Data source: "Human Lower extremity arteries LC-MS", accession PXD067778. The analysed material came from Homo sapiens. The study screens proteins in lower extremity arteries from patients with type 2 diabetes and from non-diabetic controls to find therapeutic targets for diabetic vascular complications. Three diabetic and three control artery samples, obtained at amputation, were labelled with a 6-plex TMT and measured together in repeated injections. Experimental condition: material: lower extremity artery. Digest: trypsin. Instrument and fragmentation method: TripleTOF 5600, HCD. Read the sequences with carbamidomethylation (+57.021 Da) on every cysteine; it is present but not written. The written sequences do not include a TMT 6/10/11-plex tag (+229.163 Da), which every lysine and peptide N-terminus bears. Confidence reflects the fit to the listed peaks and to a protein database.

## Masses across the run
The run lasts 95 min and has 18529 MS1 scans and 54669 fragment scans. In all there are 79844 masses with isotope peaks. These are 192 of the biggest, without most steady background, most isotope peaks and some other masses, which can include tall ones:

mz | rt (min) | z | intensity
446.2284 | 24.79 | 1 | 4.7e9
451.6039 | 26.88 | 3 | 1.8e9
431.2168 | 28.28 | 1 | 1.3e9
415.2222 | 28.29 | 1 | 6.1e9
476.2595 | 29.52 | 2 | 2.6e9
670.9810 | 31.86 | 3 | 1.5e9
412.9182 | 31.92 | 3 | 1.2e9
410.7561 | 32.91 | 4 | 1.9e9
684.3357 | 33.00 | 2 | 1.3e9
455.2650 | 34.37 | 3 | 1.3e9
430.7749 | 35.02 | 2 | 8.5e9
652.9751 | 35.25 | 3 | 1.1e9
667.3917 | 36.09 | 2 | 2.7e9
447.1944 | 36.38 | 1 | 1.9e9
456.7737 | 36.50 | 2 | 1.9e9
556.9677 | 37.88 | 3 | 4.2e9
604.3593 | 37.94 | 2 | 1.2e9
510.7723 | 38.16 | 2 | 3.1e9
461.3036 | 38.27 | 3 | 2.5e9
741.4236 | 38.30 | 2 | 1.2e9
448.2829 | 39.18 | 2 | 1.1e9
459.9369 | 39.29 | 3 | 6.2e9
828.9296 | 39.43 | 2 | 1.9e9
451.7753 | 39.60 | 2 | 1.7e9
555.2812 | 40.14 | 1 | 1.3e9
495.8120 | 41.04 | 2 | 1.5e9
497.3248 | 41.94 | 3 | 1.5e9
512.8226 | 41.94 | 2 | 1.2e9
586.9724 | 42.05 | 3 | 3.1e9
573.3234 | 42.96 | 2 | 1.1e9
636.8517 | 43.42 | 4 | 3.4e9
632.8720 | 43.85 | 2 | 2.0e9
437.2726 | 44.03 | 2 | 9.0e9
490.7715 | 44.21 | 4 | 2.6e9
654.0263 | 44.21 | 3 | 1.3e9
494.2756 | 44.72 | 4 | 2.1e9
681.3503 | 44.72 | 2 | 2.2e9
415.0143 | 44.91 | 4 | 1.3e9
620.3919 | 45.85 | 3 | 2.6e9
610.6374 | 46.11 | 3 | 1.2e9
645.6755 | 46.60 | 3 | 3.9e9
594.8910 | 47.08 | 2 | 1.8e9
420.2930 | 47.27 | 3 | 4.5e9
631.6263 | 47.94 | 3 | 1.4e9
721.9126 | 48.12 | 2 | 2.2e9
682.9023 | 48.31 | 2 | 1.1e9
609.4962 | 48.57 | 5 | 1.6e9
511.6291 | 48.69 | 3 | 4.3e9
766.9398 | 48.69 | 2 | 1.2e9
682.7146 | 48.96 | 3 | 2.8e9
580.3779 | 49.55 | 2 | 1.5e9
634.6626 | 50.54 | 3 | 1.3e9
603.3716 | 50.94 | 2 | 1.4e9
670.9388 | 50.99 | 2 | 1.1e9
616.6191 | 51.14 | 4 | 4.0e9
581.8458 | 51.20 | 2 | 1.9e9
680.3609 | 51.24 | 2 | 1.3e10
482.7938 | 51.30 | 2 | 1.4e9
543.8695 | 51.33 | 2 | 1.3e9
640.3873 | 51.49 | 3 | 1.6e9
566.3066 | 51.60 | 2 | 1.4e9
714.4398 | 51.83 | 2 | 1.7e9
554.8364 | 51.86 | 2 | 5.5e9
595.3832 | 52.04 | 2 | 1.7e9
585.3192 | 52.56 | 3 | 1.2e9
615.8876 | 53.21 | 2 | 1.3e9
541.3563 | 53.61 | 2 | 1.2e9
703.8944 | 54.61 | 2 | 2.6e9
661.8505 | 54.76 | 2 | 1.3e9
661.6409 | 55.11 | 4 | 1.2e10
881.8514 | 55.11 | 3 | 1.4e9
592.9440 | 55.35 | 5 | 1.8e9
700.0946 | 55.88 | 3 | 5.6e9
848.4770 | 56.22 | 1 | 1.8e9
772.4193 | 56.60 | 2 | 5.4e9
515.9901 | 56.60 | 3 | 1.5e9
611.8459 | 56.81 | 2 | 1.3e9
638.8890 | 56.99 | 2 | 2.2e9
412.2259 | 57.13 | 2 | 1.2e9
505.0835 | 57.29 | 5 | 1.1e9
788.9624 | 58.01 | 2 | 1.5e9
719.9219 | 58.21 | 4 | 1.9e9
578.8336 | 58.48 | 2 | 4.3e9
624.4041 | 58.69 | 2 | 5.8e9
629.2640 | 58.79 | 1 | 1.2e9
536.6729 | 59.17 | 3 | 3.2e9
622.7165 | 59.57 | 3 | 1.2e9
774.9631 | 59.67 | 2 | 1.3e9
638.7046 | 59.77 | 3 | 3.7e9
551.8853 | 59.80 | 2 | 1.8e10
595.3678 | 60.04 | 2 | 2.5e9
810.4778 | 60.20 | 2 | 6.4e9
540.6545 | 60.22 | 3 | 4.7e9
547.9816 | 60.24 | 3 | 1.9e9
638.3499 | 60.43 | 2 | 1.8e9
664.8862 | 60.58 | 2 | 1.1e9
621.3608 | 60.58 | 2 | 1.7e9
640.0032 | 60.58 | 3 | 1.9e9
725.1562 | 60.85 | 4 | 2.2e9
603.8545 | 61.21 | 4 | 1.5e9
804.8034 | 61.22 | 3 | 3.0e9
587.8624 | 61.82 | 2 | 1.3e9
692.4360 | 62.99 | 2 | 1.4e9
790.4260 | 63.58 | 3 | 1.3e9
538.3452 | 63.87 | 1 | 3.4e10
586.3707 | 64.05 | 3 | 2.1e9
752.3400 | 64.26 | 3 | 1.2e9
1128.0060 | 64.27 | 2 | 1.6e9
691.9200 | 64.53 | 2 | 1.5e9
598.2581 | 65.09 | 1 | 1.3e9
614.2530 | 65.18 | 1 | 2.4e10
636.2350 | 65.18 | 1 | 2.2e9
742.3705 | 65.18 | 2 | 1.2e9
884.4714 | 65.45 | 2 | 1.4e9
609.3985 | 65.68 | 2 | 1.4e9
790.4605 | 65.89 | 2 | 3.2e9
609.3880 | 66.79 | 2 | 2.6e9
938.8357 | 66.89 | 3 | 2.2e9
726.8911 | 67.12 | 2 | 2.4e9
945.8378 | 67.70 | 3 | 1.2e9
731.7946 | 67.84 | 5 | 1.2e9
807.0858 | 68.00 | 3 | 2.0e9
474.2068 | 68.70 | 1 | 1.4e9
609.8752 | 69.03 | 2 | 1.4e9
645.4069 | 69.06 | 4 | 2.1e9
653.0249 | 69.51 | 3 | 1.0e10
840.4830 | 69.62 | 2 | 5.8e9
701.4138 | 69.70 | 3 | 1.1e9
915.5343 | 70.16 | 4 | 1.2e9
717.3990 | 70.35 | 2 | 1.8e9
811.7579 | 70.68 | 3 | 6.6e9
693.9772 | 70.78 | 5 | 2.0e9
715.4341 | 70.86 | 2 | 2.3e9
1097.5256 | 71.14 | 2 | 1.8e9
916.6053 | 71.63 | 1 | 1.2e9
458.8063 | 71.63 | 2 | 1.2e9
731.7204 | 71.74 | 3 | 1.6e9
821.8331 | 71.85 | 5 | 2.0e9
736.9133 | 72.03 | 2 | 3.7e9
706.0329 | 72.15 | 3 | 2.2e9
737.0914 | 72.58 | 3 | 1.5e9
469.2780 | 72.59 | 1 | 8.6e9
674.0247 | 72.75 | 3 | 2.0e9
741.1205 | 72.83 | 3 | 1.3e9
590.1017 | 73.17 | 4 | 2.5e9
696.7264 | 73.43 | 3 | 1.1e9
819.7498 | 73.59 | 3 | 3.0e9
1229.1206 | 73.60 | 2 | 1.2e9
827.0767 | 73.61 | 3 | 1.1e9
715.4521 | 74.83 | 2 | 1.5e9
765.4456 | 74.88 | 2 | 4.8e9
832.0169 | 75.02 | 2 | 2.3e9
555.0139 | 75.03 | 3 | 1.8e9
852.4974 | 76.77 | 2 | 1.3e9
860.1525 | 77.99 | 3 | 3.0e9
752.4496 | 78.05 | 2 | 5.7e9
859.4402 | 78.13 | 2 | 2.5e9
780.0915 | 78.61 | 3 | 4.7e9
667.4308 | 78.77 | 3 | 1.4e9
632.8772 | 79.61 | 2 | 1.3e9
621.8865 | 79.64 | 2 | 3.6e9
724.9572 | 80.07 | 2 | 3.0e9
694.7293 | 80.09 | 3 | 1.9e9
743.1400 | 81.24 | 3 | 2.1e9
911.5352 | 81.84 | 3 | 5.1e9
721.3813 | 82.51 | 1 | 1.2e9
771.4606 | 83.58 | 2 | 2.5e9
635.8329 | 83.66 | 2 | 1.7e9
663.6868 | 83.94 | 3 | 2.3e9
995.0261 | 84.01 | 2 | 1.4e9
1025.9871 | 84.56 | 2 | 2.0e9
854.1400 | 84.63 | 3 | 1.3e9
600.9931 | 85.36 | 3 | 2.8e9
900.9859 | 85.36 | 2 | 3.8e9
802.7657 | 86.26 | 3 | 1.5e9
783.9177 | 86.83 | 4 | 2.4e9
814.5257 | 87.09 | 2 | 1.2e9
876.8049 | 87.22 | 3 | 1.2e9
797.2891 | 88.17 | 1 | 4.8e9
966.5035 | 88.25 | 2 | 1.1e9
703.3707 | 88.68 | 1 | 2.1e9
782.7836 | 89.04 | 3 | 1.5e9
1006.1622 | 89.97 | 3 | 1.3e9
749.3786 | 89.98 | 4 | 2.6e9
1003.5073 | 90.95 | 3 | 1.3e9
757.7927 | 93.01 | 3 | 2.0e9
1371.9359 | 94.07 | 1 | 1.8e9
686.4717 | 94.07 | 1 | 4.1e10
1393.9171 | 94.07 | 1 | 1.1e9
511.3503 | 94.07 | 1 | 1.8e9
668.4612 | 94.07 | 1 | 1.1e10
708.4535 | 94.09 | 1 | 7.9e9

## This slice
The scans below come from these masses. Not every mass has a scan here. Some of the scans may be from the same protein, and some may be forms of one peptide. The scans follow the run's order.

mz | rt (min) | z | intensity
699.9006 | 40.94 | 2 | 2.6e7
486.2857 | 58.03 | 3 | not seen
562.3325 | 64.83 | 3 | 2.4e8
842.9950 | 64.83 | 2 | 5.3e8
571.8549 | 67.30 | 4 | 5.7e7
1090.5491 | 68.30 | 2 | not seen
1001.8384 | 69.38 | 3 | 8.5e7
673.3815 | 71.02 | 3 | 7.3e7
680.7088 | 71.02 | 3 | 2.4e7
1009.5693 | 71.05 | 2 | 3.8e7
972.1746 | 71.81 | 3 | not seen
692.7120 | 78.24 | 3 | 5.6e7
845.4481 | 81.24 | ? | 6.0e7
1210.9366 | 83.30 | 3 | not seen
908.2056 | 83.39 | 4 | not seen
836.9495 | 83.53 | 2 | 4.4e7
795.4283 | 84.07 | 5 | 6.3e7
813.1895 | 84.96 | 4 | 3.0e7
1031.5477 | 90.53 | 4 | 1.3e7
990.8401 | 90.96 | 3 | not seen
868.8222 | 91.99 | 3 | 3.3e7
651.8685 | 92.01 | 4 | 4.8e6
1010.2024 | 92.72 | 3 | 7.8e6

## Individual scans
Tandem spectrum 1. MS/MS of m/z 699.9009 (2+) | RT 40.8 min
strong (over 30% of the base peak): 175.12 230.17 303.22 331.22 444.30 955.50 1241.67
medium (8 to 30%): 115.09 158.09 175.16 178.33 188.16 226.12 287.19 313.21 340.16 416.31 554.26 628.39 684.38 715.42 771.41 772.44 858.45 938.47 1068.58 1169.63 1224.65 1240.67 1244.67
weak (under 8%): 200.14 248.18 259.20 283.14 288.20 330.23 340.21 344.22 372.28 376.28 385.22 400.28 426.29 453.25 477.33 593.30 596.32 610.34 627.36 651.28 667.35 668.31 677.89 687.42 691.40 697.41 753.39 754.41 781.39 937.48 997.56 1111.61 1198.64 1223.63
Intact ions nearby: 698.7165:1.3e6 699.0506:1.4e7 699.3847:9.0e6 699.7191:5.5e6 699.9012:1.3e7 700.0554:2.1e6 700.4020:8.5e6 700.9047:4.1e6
Call: TLPSSGPQNLR
Confidence: confident, 99%
Protein: Collagen alpha-1(XIV) chain (COL14A1, Q05707)
Peak identities: [(158.09, "y1-NH3"), (175.12, "y1"), (226.12, "internal-PQ"), (230.17, "cleaved tag"), (283.14, "internal-GPQ"), (288.20, "y2"), (303.22, "a1"), (331.22, "b1"), (340.16, "internal-PQN"), (385.22, "y3-NH3"), (416.31, "a2"), (426.29, "b2-H2O"), (444.30, "b2"), (453.25, "internal-PQNL"), (554.26, "internal-PSSGPQ"), (610.34, "y5-NH3"), (627.36, "y5"), (628.39, "b4"), (667.35, "y6-NH3"), (684.38, "y6"), (687.42, "a5"), (691.40, "precursor-NH3 2+"), (697.41, "b5-H2O"), (715.42, "b5"), (771.41, "y7"), (772.44, "b6"), (858.45, "y8"), (937.48, "y9-H2O"), (938.47, "y9-NH3"), (955.50, "y9"), (997.56, "b8"), (1068.58, "y10"), (1111.61, "b9")]

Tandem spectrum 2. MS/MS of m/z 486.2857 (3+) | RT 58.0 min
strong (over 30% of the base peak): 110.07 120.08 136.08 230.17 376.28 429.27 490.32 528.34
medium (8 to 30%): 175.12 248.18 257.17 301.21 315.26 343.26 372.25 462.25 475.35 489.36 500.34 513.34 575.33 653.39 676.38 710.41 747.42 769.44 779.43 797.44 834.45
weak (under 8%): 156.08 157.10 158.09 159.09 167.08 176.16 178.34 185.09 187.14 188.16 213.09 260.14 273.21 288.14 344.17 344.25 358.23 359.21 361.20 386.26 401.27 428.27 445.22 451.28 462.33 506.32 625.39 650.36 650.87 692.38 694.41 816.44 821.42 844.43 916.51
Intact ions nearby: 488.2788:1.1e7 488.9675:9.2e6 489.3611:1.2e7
Call: IFYGSFHK
Confidence: tentative, 50%
Runners-up: LFYGSFHK (tentative, 50%)
These differ only by I and L, which have the same mass.
Protein: Collagen alpha-1(XIV) chain (COL14A1, Q05707) (or a close relative)
Peak identities, taking the likeliest candidate: [(110.07, "H immonium"), (120.08, "F immonium"), (136.08, "Y immonium"), (230.17, "cleaved tag"), (257.17, "y2 2+"), (315.26, "a1"), (343.26, "b1"), (376.28, "y1"), (462.33, "a2"), (490.32, "b2"), (513.34, "y2"), (625.39, "a3"), (653.39, "b3"), (710.41, "b4"), (769.44, "a5"), (779.43, "b5-H2O"), (797.44, "b5")]
Likely also present: AAGVPSATITWR (3+), giving y1 175.12, b2 372.25, b3 429.27, y3 462.25, b4 528.34, y4 575.33, y5 676.38, y6 747.42, y7 834.45

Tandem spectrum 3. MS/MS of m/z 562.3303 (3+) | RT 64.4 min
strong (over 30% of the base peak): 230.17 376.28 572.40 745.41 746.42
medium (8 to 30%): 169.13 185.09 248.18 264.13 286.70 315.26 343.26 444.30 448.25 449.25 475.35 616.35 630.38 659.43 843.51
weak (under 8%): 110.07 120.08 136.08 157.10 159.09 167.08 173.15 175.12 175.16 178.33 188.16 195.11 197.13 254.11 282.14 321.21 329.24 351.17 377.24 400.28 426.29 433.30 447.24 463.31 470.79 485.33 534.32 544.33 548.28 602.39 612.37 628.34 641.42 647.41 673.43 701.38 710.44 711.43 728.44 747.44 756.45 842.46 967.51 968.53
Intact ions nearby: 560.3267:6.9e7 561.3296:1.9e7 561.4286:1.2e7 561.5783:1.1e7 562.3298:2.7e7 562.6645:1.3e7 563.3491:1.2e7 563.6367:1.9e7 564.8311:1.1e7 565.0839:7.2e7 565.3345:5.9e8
Call: ITWDPPSSPVK
Confidence: confident, 99%
Protein: Collagen alpha-1(XIV) chain (COL14A1, Q05707)
Peak identities: [(157.10, "internal-PS-CO"), (159.09, "W immonium"), (167.08, "internal-PS-H2O"), (169.13, "internal-PV-CO"), (185.09, "internal-PS"), (195.11, "internal-PP"), (197.13, "internal-PV"), (230.17, "cleaved tag"), (264.13, "internal-PPS-H2O"), (282.14, "internal-PPS"), (286.70, "y3 2+"), (315.26, "a1"), (321.21, "y4-H2O 2+"), (343.26, "b1"), (376.28, "y1"), (426.29, "b2-H2O"), (444.30, "b2"), (448.25, "y10 3+"), (470.79, "y7 2+"), (475.35, "y2"), (572.40, "y3"), (602.39, "a3"), (612.37, "b3-H2O"), (630.38, "b3"), (641.42, "y4-H2O"), (659.43, "y4"), (745.41, "b4"), (842.46, "b5"), (843.51, "y6")]

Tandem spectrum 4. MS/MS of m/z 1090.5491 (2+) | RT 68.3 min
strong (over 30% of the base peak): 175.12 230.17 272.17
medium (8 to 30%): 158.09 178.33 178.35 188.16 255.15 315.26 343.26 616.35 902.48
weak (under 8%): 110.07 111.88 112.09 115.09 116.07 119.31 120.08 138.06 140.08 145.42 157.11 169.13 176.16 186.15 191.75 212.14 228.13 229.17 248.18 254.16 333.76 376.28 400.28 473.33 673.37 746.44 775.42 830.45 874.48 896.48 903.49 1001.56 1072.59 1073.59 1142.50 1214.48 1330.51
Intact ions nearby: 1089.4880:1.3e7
Call: IGTDGTQVAMVQFTDDPR
Confidence: confident, 99%
Protein: Collagen alpha-1(XIV) chain (COL14A1, Q05707)
Peak identities: [(112.09, "R-NH3 immonium"), (120.08, "F immonium"), (157.11, "y1-H2O"), (158.09, "y1-NH3"), (175.12, "y1"), (228.13, "internal-QV"), (230.17, "cleaved tag"), (254.16, "y2-H2O"), (255.15, "y2-NH3"), (272.17, "y2"), (315.26, "a1"), (343.26, "b1"), (400.28, "b2"), (473.33, "a3"), (616.35, "b4"), (673.37, "b5"), (874.48, "a7"), (902.48, "b7"), (1001.56, "b8"), (1072.59, "b9"), (1073.59, "b9 iso1")]

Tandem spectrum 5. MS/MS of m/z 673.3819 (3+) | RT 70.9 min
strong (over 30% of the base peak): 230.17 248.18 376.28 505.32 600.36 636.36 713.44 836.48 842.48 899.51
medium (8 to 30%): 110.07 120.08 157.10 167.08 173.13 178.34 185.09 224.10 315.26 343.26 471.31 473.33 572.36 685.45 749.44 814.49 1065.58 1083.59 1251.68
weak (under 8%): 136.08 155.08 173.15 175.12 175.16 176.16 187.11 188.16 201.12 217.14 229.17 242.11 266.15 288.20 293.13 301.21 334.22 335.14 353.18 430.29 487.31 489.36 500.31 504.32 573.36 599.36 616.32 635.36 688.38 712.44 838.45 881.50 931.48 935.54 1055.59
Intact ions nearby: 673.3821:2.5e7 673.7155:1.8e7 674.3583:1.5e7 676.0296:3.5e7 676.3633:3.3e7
Call: LQEIEGPSVSIMEK
Confidence: confident, 99%
Protein: Collagen alpha-1(XIV) chain (COL14A1, Q05707)
Peak identities: [(155.08, "internal-GP"), (157.10, "internal-PS-CO"), (167.08, "internal-PS-H2O"), (173.13, "internal-SI-CO"), (185.09, "internal-PS"), (187.11, "internal-SV"), (201.12, "internal-SI"), (224.10, "internal-GPS-H2O"), (230.17, "cleaved tag"), (242.11, "internal-GPS"), (315.26, "a1"), (343.26, "b1"), (376.28, "y1"), (471.31, "b2"), (487.31, "y2-H2O"), (505.32, "y2"), (572.36, "a3"), (600.36, "b3"), (636.36, "y3"), (685.45, "a4"), (713.44, "b4"), (749.44, "y4"), (814.49, "a5"), (836.48, "y5"), (842.48, "b5"), (881.50, "b6-H2O"), (899.51, "b6"), (935.54, "y6"), (1055.59, "a8"), (1065.58, "b8-H2O"), (1083.59, "b8"), (1251.68, "b10-H2O")]

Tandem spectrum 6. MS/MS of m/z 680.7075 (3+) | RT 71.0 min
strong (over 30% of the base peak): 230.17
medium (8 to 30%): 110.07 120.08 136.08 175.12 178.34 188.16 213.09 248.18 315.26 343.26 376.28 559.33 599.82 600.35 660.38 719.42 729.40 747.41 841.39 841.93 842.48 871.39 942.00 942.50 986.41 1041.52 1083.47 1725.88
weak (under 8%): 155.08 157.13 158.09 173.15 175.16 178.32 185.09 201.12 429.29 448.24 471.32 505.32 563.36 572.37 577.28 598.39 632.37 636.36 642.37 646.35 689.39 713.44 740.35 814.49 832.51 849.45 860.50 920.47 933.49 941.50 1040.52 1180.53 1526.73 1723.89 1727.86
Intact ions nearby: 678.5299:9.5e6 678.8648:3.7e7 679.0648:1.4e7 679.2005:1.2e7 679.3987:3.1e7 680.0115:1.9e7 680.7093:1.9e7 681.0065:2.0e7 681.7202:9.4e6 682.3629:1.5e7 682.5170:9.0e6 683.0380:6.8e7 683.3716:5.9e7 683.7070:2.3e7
Call: no peptide assigned

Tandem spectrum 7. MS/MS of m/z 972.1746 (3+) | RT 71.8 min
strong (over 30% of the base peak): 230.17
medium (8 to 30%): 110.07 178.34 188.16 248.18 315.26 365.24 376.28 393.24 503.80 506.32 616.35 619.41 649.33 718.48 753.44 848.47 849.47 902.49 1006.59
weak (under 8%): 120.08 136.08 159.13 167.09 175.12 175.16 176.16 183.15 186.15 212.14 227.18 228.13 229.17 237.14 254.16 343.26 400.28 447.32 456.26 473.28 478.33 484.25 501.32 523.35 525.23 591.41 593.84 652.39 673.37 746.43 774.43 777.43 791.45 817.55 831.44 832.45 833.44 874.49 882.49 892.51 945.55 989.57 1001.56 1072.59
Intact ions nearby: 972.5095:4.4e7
Against scan 4, this peptide measures about 734.42 Da heavier. Shared peaks include that scan's b1, b2, b4, b5, b7, b8 and b9. Moved by the same mass: scan 4's y2 to 1006.59 (y6 here).
Call: IGTDGTQVAMVQFTDDPRTEFK
Confidence: confident, 99%
Protein: Collagen alpha-1(XIV) chain (COL14A1, Q05707)
Peak identities: [(120.08, "F immonium"), (230.17, "cleaved tag"), (315.26, "a1"), (343.26, "b1"), (376.28, "y1"), (400.28, "b2"), (484.25, "internal-PRTE"), (501.32, "b3"), (503.80, "y6 2+"), (506.32, "y2-NH3"), (523.35, "y2"), (616.35, "b4"), (652.39, "y3"), (673.37, "b5"), (746.43, "a6"), (753.44, "y4"), (774.43, "b6"), (874.49, "a7"), (892.51, "y5-NH3"), (902.49, "b7"), (989.57, "y6-NH3"), (1001.56, "b8"), (1006.59, "y6"), (1072.59, "b9")]

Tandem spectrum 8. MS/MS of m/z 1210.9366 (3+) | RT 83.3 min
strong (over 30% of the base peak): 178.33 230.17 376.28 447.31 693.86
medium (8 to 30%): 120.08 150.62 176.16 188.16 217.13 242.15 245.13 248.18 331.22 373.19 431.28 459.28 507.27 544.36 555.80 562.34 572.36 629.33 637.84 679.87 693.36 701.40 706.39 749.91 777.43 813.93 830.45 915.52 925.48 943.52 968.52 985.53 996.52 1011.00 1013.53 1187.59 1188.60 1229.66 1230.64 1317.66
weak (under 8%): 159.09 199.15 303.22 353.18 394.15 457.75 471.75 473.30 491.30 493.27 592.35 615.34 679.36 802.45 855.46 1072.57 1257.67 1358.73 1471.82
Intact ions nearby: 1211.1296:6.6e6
Call: SRGPGGNSAPFQLQMFDIVCSTSWANTDK via the M+1 peak
Confidence: confident, 98%
Protein: Collagen alpha-1(XIV) chain (COL14A1, Q05707)
Peak identities: [(120.08, "F immonium"), (159.09, "W immonium"), (230.17, "cleaved tag"), (373.19, "internal-PFQ"), (376.28, "y1"), (471.75, "b8 2+"), (473.30, "b2"), (491.30, "y2"), (507.27, "b9 2+"), (555.80, "b10 2+"), (592.35, "y3"), (629.33, "b11 2+"), (693.36, "b12 2+"), (693.86, "b12 2+ iso1"), (706.39, "y4"), (749.91, "b13 2+"), (777.43, "y5"), (813.93, "b14 2+"), (855.46, "b7"), (925.48, "b8-NH3"), (985.53, "a9"), (996.52, "b9-NH3"), (1013.53, "b9"), (1187.59, "b20-H2O 2+"), (1229.66, "a11"), (1257.67, "b11")]

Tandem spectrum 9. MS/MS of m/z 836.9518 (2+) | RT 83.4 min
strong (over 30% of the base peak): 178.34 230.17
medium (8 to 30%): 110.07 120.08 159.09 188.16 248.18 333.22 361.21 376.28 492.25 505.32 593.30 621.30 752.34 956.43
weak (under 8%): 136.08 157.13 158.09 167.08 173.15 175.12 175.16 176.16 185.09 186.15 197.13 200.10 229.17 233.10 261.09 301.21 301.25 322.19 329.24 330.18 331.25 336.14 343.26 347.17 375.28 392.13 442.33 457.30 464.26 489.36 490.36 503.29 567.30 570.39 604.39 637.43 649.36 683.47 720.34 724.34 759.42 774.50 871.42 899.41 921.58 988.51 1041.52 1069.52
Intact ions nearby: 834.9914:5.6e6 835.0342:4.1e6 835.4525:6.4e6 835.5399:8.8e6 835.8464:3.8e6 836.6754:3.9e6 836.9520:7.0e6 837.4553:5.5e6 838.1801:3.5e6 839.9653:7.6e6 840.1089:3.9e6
Call: MMEMFGLVEK
Confidence: confident, 99%
Protein: Collagen alpha-1(XIV) chain (COL14A1, Q05707)
Peak identities: [(120.08, "F immonium"), (230.17, "cleaved tag"), (333.22, "a1"), (336.14, "internal-MFG"), (361.21, "b1"), (376.28, "y1"), (392.13, "internal-MEM"), (464.26, "a2"), (492.25, "b2"), (505.32, "y2"), (593.30, "a3"), (604.39, "y3"), (621.30, "b3"), (752.34, "b4"), (774.50, "y5"), (899.41, "b5"), (956.43, "b6"), (1041.52, "a7"), (1069.52, "b7")]

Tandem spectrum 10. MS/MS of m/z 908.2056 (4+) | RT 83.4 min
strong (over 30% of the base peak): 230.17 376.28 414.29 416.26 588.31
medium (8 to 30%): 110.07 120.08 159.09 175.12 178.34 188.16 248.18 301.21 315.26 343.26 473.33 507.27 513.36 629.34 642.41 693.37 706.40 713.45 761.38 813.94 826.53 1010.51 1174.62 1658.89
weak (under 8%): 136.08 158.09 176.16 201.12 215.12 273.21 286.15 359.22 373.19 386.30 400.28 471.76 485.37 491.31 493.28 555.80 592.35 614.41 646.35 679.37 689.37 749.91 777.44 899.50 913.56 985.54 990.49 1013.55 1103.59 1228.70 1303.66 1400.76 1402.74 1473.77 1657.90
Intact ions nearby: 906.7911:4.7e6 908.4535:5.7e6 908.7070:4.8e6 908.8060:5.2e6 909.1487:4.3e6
Call: SRGPGGNSAPFQLQMFDIVCSTSWANTDK
Confidence: fairly confident, 90%
Protein: Collagen alpha-1(XIV) chain (COL14A1, Q05707)
Peak identities: [(120.08, "F immonium"), (159.09, "W immonium"), (230.17, "cleaved tag"), (373.19, "internal-PFQ"), (376.28, "y1"), (471.76, "b8 2+"), (491.31, "y2"), (507.27, "b9 2+"), (555.80, "b10 2+"), (592.35, "y3"), (629.34, "b11 2+"), (689.37, "y4-NH3"), (693.37, "b12 2+"), (706.40, "y4"), (749.91, "b13 2+"), (777.44, "y5"), (813.94, "b14 2+"), (985.54, "a9"), (1010.51, "b17 2+"), (1013.55, "b9")]

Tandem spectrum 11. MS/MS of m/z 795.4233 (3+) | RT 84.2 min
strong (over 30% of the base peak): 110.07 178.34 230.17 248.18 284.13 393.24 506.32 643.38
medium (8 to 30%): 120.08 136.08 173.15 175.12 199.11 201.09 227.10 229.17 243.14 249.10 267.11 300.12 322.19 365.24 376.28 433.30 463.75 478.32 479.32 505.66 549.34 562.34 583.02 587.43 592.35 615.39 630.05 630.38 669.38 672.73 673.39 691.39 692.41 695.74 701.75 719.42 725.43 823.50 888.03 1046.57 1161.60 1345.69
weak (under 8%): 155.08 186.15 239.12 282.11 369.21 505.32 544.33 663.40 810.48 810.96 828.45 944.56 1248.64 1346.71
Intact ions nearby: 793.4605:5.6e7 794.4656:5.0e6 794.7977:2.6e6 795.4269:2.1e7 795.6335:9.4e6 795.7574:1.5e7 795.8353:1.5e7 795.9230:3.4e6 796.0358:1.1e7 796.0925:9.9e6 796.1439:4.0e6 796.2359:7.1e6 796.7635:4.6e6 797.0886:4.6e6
Call: YLHPEGLPSDYTISFLFR
Confidence: confident, 99%
Protein: Collagen alpha-1(XIV) chain (COL14A1, Q05707)
Peak identities: [(110.07, "H immonium"), (120.08, "F immonium"), (136.08, "Y immonium"), (175.12, "y1"), (230.17, "cleaved tag"), (282.11, "internal-PSD-H2O"), (284.13, "internal-PEG"), (300.12, "internal-PSD"), (322.19, "y2"), (365.24, "a1"), (393.24, "b1"), (463.75, "b6 2+"), (478.32, "a2"), (506.32, "b2"), (615.39, "a3"), (643.38, "b3"), (669.38, "y5"), (1046.57, "y8"), (1161.60, "y9"), (1248.64, "y10"), (1345.69, "y11")]

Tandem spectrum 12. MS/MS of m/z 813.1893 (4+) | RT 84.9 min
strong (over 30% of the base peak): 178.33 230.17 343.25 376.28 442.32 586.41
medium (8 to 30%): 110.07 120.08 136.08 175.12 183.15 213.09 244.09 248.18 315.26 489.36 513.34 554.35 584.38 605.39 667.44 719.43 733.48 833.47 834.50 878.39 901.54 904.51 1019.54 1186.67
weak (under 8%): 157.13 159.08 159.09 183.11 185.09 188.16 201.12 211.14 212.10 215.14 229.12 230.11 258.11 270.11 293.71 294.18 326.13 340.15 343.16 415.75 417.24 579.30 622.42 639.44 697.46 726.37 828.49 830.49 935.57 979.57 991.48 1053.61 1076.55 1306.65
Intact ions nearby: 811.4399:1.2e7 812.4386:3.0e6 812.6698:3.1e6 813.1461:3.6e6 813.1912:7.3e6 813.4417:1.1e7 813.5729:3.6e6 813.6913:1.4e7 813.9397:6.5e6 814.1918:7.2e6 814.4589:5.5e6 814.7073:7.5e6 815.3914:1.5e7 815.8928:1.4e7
Call: IVYNNADGTEINEVEVDPITTFPLK
Confidence: confident, 99%
Protein: Collagen alpha-1(XIV) chain (COL14A1, Q05707)
Peak identities: [(120.08, "F immonium"), (136.08, "Y immonium"), (159.08, "internal-GT"), (183.15, "internal-PI-CO"), (185.09, "internal-DP-CO"), (201.12, "internal-EV-CO"), (211.14, "internal-PI"), (213.09, "internal-DP"), (215.14, "internal-IT"), (229.12, "internal-EV"), (230.17, "cleaved tag"), (244.09, "internal-NE"), (293.71, "y3 2+"), (315.26, "a1"), (343.16, "internal-NEV"), (343.25, "b1"), (376.28, "y1"), (442.32, "b2"), (489.36, "y2"), (586.41, "y3"), (605.39, "b3"), (719.43, "b4"), (733.48, "y4"), (833.47, "b5"), (904.51, "b6"), (935.57, "y6"), (1019.54, "b7"), (1076.55, "b8"), (1306.65, "b10")]

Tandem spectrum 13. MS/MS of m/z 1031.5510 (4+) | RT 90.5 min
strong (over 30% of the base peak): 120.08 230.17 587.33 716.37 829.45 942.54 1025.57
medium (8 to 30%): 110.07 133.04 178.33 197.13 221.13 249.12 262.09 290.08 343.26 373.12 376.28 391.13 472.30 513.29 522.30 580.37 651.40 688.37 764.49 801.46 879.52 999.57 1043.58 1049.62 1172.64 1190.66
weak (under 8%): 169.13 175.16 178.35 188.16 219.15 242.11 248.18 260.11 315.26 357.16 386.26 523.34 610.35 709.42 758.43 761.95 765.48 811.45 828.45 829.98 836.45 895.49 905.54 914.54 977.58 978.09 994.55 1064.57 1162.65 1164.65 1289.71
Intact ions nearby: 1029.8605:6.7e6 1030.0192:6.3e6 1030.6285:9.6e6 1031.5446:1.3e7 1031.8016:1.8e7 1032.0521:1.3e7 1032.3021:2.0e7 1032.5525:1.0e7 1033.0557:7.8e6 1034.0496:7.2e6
Call: IEDELITFVCETASATCPVVHKDGIDLAGFK
Confidence: confident, 99%
Protein: Collagen alpha-1(XIV) chain (COL14A1, Q05707)
Peak identities: [(110.07, "H immonium"), (120.08, "F immonium"), (133.04, "C(cam) immonium"), (169.13, "internal-PV-CO"), (197.13, "internal-PV"), (221.13, "internal-TF-CO"), (230.17, "cleaved tag"), (249.12, "internal-TF"), (260.11, "internal-VC"), (262.09, "internal-TC"), (290.08, "internal-CE"), (315.26, "a1"), (343.26, "b1"), (357.16, "internal-CPV"), (373.12, "internal-CET-H2O"), (376.28, "y1"), (391.13, "internal-CET"), (472.30, "b2"), (523.34, "y2"), (580.37, "y3"), (587.33, "b3"), (610.35, "internal-HKD"), (651.40, "y4"), (688.37, "a4"), (709.42, "internal-VHKD"), (716.37, "b4"), (764.49, "y5"), (801.46, "a5"), (811.45, "b5-H2O"), (829.45, "b5"), (829.98, "y11 2+"), (879.52, "y6"), (905.54, "internal-PVVHKD"), (914.54, "a6"), (942.54, "b6"), (977.58, "y14 2+"), (978.09, "y14 2+ iso1"), (1025.57, "b7-H2O"), (1043.58, "b7"), (1049.62, "y8"), (1164.65, "y9"), (1172.64, "b8-H2O"), (1190.66, "b8")]

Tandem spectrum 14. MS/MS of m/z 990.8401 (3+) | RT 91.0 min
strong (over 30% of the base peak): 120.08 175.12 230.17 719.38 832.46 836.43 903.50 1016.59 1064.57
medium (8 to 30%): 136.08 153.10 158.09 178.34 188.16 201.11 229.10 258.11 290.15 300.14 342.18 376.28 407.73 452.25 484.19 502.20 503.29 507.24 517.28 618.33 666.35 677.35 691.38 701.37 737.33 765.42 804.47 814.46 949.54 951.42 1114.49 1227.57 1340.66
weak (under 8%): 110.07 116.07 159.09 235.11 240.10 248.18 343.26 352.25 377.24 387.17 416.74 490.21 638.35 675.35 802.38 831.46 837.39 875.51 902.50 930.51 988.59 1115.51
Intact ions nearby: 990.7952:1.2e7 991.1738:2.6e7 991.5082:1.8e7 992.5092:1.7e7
Call: GTETTLALPMASDLLLYDVTENSMR
Confidence: confident, 99%
Protein: Collagen alpha-1(XIV) chain (COL14A1, Q05707)
Peak identities: [(136.08, "Y immonium"), (158.09, "y1-NH3"), (175.12, "y1"), (201.11, "internal-PM-CO"), (229.10, "internal-PM"), (230.17, "cleaved tag"), (300.14, "internal-PMA"), (342.18, "internal-LPM"), (387.17, "internal-PMAS"), (490.21, "y4-NH3"), (502.20, "internal-PMASD"), (507.24, "y4"), (517.28, "b3"), (618.33, "b4"), (691.38, "a5"), (701.37, "b5-H2O"), (719.38, "b5"), (737.33, "y6"), (804.47, "a6"), (814.46, "b6-H2O"), (832.46, "b6"), (875.51, "a7"), (903.50, "b7"), (951.42, "y8"), (988.59, "a8"), (1016.59, "b8"), (1114.49, "y9"), (1227.57, "y10"), (1340.66, "y11")]

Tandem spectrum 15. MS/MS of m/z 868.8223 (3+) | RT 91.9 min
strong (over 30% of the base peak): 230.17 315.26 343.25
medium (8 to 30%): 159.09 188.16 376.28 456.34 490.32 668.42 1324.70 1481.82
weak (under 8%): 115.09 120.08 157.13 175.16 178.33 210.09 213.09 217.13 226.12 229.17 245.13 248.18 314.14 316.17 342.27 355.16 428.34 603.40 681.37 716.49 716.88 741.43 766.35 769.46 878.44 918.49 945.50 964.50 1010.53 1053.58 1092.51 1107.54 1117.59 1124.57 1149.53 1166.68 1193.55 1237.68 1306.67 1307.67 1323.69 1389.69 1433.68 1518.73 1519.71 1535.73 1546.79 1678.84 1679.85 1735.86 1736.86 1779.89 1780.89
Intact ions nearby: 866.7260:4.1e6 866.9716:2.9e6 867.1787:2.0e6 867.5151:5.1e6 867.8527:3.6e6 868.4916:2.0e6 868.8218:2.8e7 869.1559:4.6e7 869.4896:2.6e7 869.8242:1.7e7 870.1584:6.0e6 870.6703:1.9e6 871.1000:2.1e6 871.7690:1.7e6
Call: ILPDTPQEPFALWEILNK and a sodium ion in place of a proton (+21.982 Da), position not fixed by the fragments
Confidence: fairly confident, 90%
Protein: Collagen alpha-1(XIV) chain (COL14A1, Q05707)
Peak identities: [(120.08, "F immonium"), (159.09, "W immonium"), (213.09, "internal-PD"), (217.13, "internal-PF-CO"), (226.12, "internal-PQ"), (230.17, "cleaved tag"), (245.13, "internal-PF"), (314.14, "internal-PDT"), (315.26, "a1"), (316.17, "internal-PFA"), (343.25, "b1"), (355.16, "internal-PQE"), (376.28, "y1"), (428.34, "a2"), (456.34, "b2"), (490.32, "y2"), (603.40, "y3"), (668.42, "b4"), (716.49, "y4"), (741.43, "y10 2+"), (766.35, "internal-PFALWE[Cation:Na]"), (769.46, "b5"), (918.49, "y13 2+"), (1166.68, "y7"), (1481.82, "y10")]

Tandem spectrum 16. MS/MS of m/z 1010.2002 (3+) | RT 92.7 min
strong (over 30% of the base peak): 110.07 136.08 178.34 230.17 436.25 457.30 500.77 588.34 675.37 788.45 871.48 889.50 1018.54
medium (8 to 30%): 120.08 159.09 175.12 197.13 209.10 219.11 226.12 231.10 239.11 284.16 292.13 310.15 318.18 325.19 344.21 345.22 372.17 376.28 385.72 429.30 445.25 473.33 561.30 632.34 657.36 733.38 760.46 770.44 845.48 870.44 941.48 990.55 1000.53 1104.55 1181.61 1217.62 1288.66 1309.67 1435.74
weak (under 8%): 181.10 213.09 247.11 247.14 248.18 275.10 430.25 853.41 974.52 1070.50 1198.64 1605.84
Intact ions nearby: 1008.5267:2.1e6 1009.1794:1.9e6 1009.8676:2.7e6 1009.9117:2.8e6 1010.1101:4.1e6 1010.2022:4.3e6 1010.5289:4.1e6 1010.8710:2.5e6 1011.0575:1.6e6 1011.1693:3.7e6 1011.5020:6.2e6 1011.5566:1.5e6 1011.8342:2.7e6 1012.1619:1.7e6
Call: NLMSLTEYQIAVFAIYAHTASEGLR via the M+1 peak
Confidence: confident, 99%
Protein: Collagen alpha-1(XIV) chain (COL14A1, Q05707)
Peak identities: [(110.07, "H immonium"), (120.08, "F immonium"), (136.08, "Y immonium"), (175.12, "y1"), (209.10, "internal-AH"), (213.09, "internal-TE-H2O"), (219.11, "internal-FA"), (230.17, "cleaved tag"), (231.10, "internal-TE"), (239.11, "internal-HT"), (247.14, "internal-VF"), (292.13, "internal-YQ"), (310.15, "internal-AHT"), (318.18, "internal-AVF"), (344.21, "b1"), (345.22, "y3"), (372.17, "internal-YAH"), (429.30, "a2"), (457.30, "b2"), (561.30, "y5"), (588.34, "b3"), (632.34, "y6"), (657.36, "b4-H2O"), (675.37, "b4"), (733.38, "y7"), (760.46, "a5"), (770.44, "b5-H2O"), (788.45, "b5"), (853.41, "y8-NH3"), (870.44, "y8"), (889.50, "b6"), (941.48, "y9"), (990.55, "a7"), (1000.53, "b7-H2O"), (1018.54, "b7"), (1104.55, "y10"), (1181.61, "b8"), (1198.64, "b19 2+"), (1217.62, "y11"), (1288.66, "y12"), (1309.67, "b9"), (1435.74, "y13"), (1605.84, "y15")]

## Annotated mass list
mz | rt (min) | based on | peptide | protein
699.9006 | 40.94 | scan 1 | TLPSSGPQNLR | COL14A1
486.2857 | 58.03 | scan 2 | IFYGSFHK (I or L uncertain) | COL14A1 (or a close relative)
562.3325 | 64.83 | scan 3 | ITWDPPSSPVK | COL14A1
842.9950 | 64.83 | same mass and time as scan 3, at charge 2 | ITWDPPSSPVK | COL14A1
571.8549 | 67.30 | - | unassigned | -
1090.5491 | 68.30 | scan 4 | IGTDGTQVAMVQFTDDPR | COL14A1
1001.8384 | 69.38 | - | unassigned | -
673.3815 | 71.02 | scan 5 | LQEIEGPSVSIMEK | COL14A1
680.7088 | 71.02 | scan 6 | unassigned | -
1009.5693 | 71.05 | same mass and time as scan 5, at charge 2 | LQEIEGPSVSIMEK | COL14A1
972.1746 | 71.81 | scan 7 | IGTDGTQVAMVQFTDDPRTEFK | COL14A1
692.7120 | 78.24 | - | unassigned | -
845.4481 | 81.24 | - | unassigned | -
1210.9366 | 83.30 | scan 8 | SRGPGGNSAPFQLQMFDIVCSTSWANTDK via the M+1 peak | COL14A1
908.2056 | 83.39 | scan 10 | SRGPGGNSAPFQLQMFDIVCSTSWANTDK | COL14A1
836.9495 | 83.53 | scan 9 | MMEMFGLVEK | COL14A1
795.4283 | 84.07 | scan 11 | YLHPEGLPSDYTISFLFR | COL14A1
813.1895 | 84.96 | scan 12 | IVYNNADGTEINEVEVDPITTFPLK | COL14A1
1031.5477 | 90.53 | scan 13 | IEDELITFVCETASATCPVVHKDGIDLAGFK | COL14A1
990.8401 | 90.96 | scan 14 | GTETTLALPMASDLLLYDVTENSMR | COL14A1
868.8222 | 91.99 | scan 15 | ILPDTPQEPFALWEILNK with a sodium ion in place of a proton (+21.982 Da); the site is not settled | COL14A1
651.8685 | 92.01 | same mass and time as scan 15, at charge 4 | ILPDTPQEPFALWEILNK with a sodium ion in place of a proton (+21.982 Da); the site is not settled | COL14A1
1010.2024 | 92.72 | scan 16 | NLMSLTEYQIAVFAIYAHTASEGLR via the M+1 peak | COL14A1

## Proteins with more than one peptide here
- Scans 1, 2, 3, 4, 5, 7, 8, 9, 10, 11, 12, 13, 14, 15 and 16: 14 peptides of Collagen alpha-1(XIV) chain (COL14A1, Q05707). These scans cover residues 411-460, 567-591, 826-836, 847-857, 991-1004, 1065-1086, 1201-1241, 1276-1311, 1352-1359 and 1403-1431 of its 1796 residues. 1 of the peptides could also come from a close relative.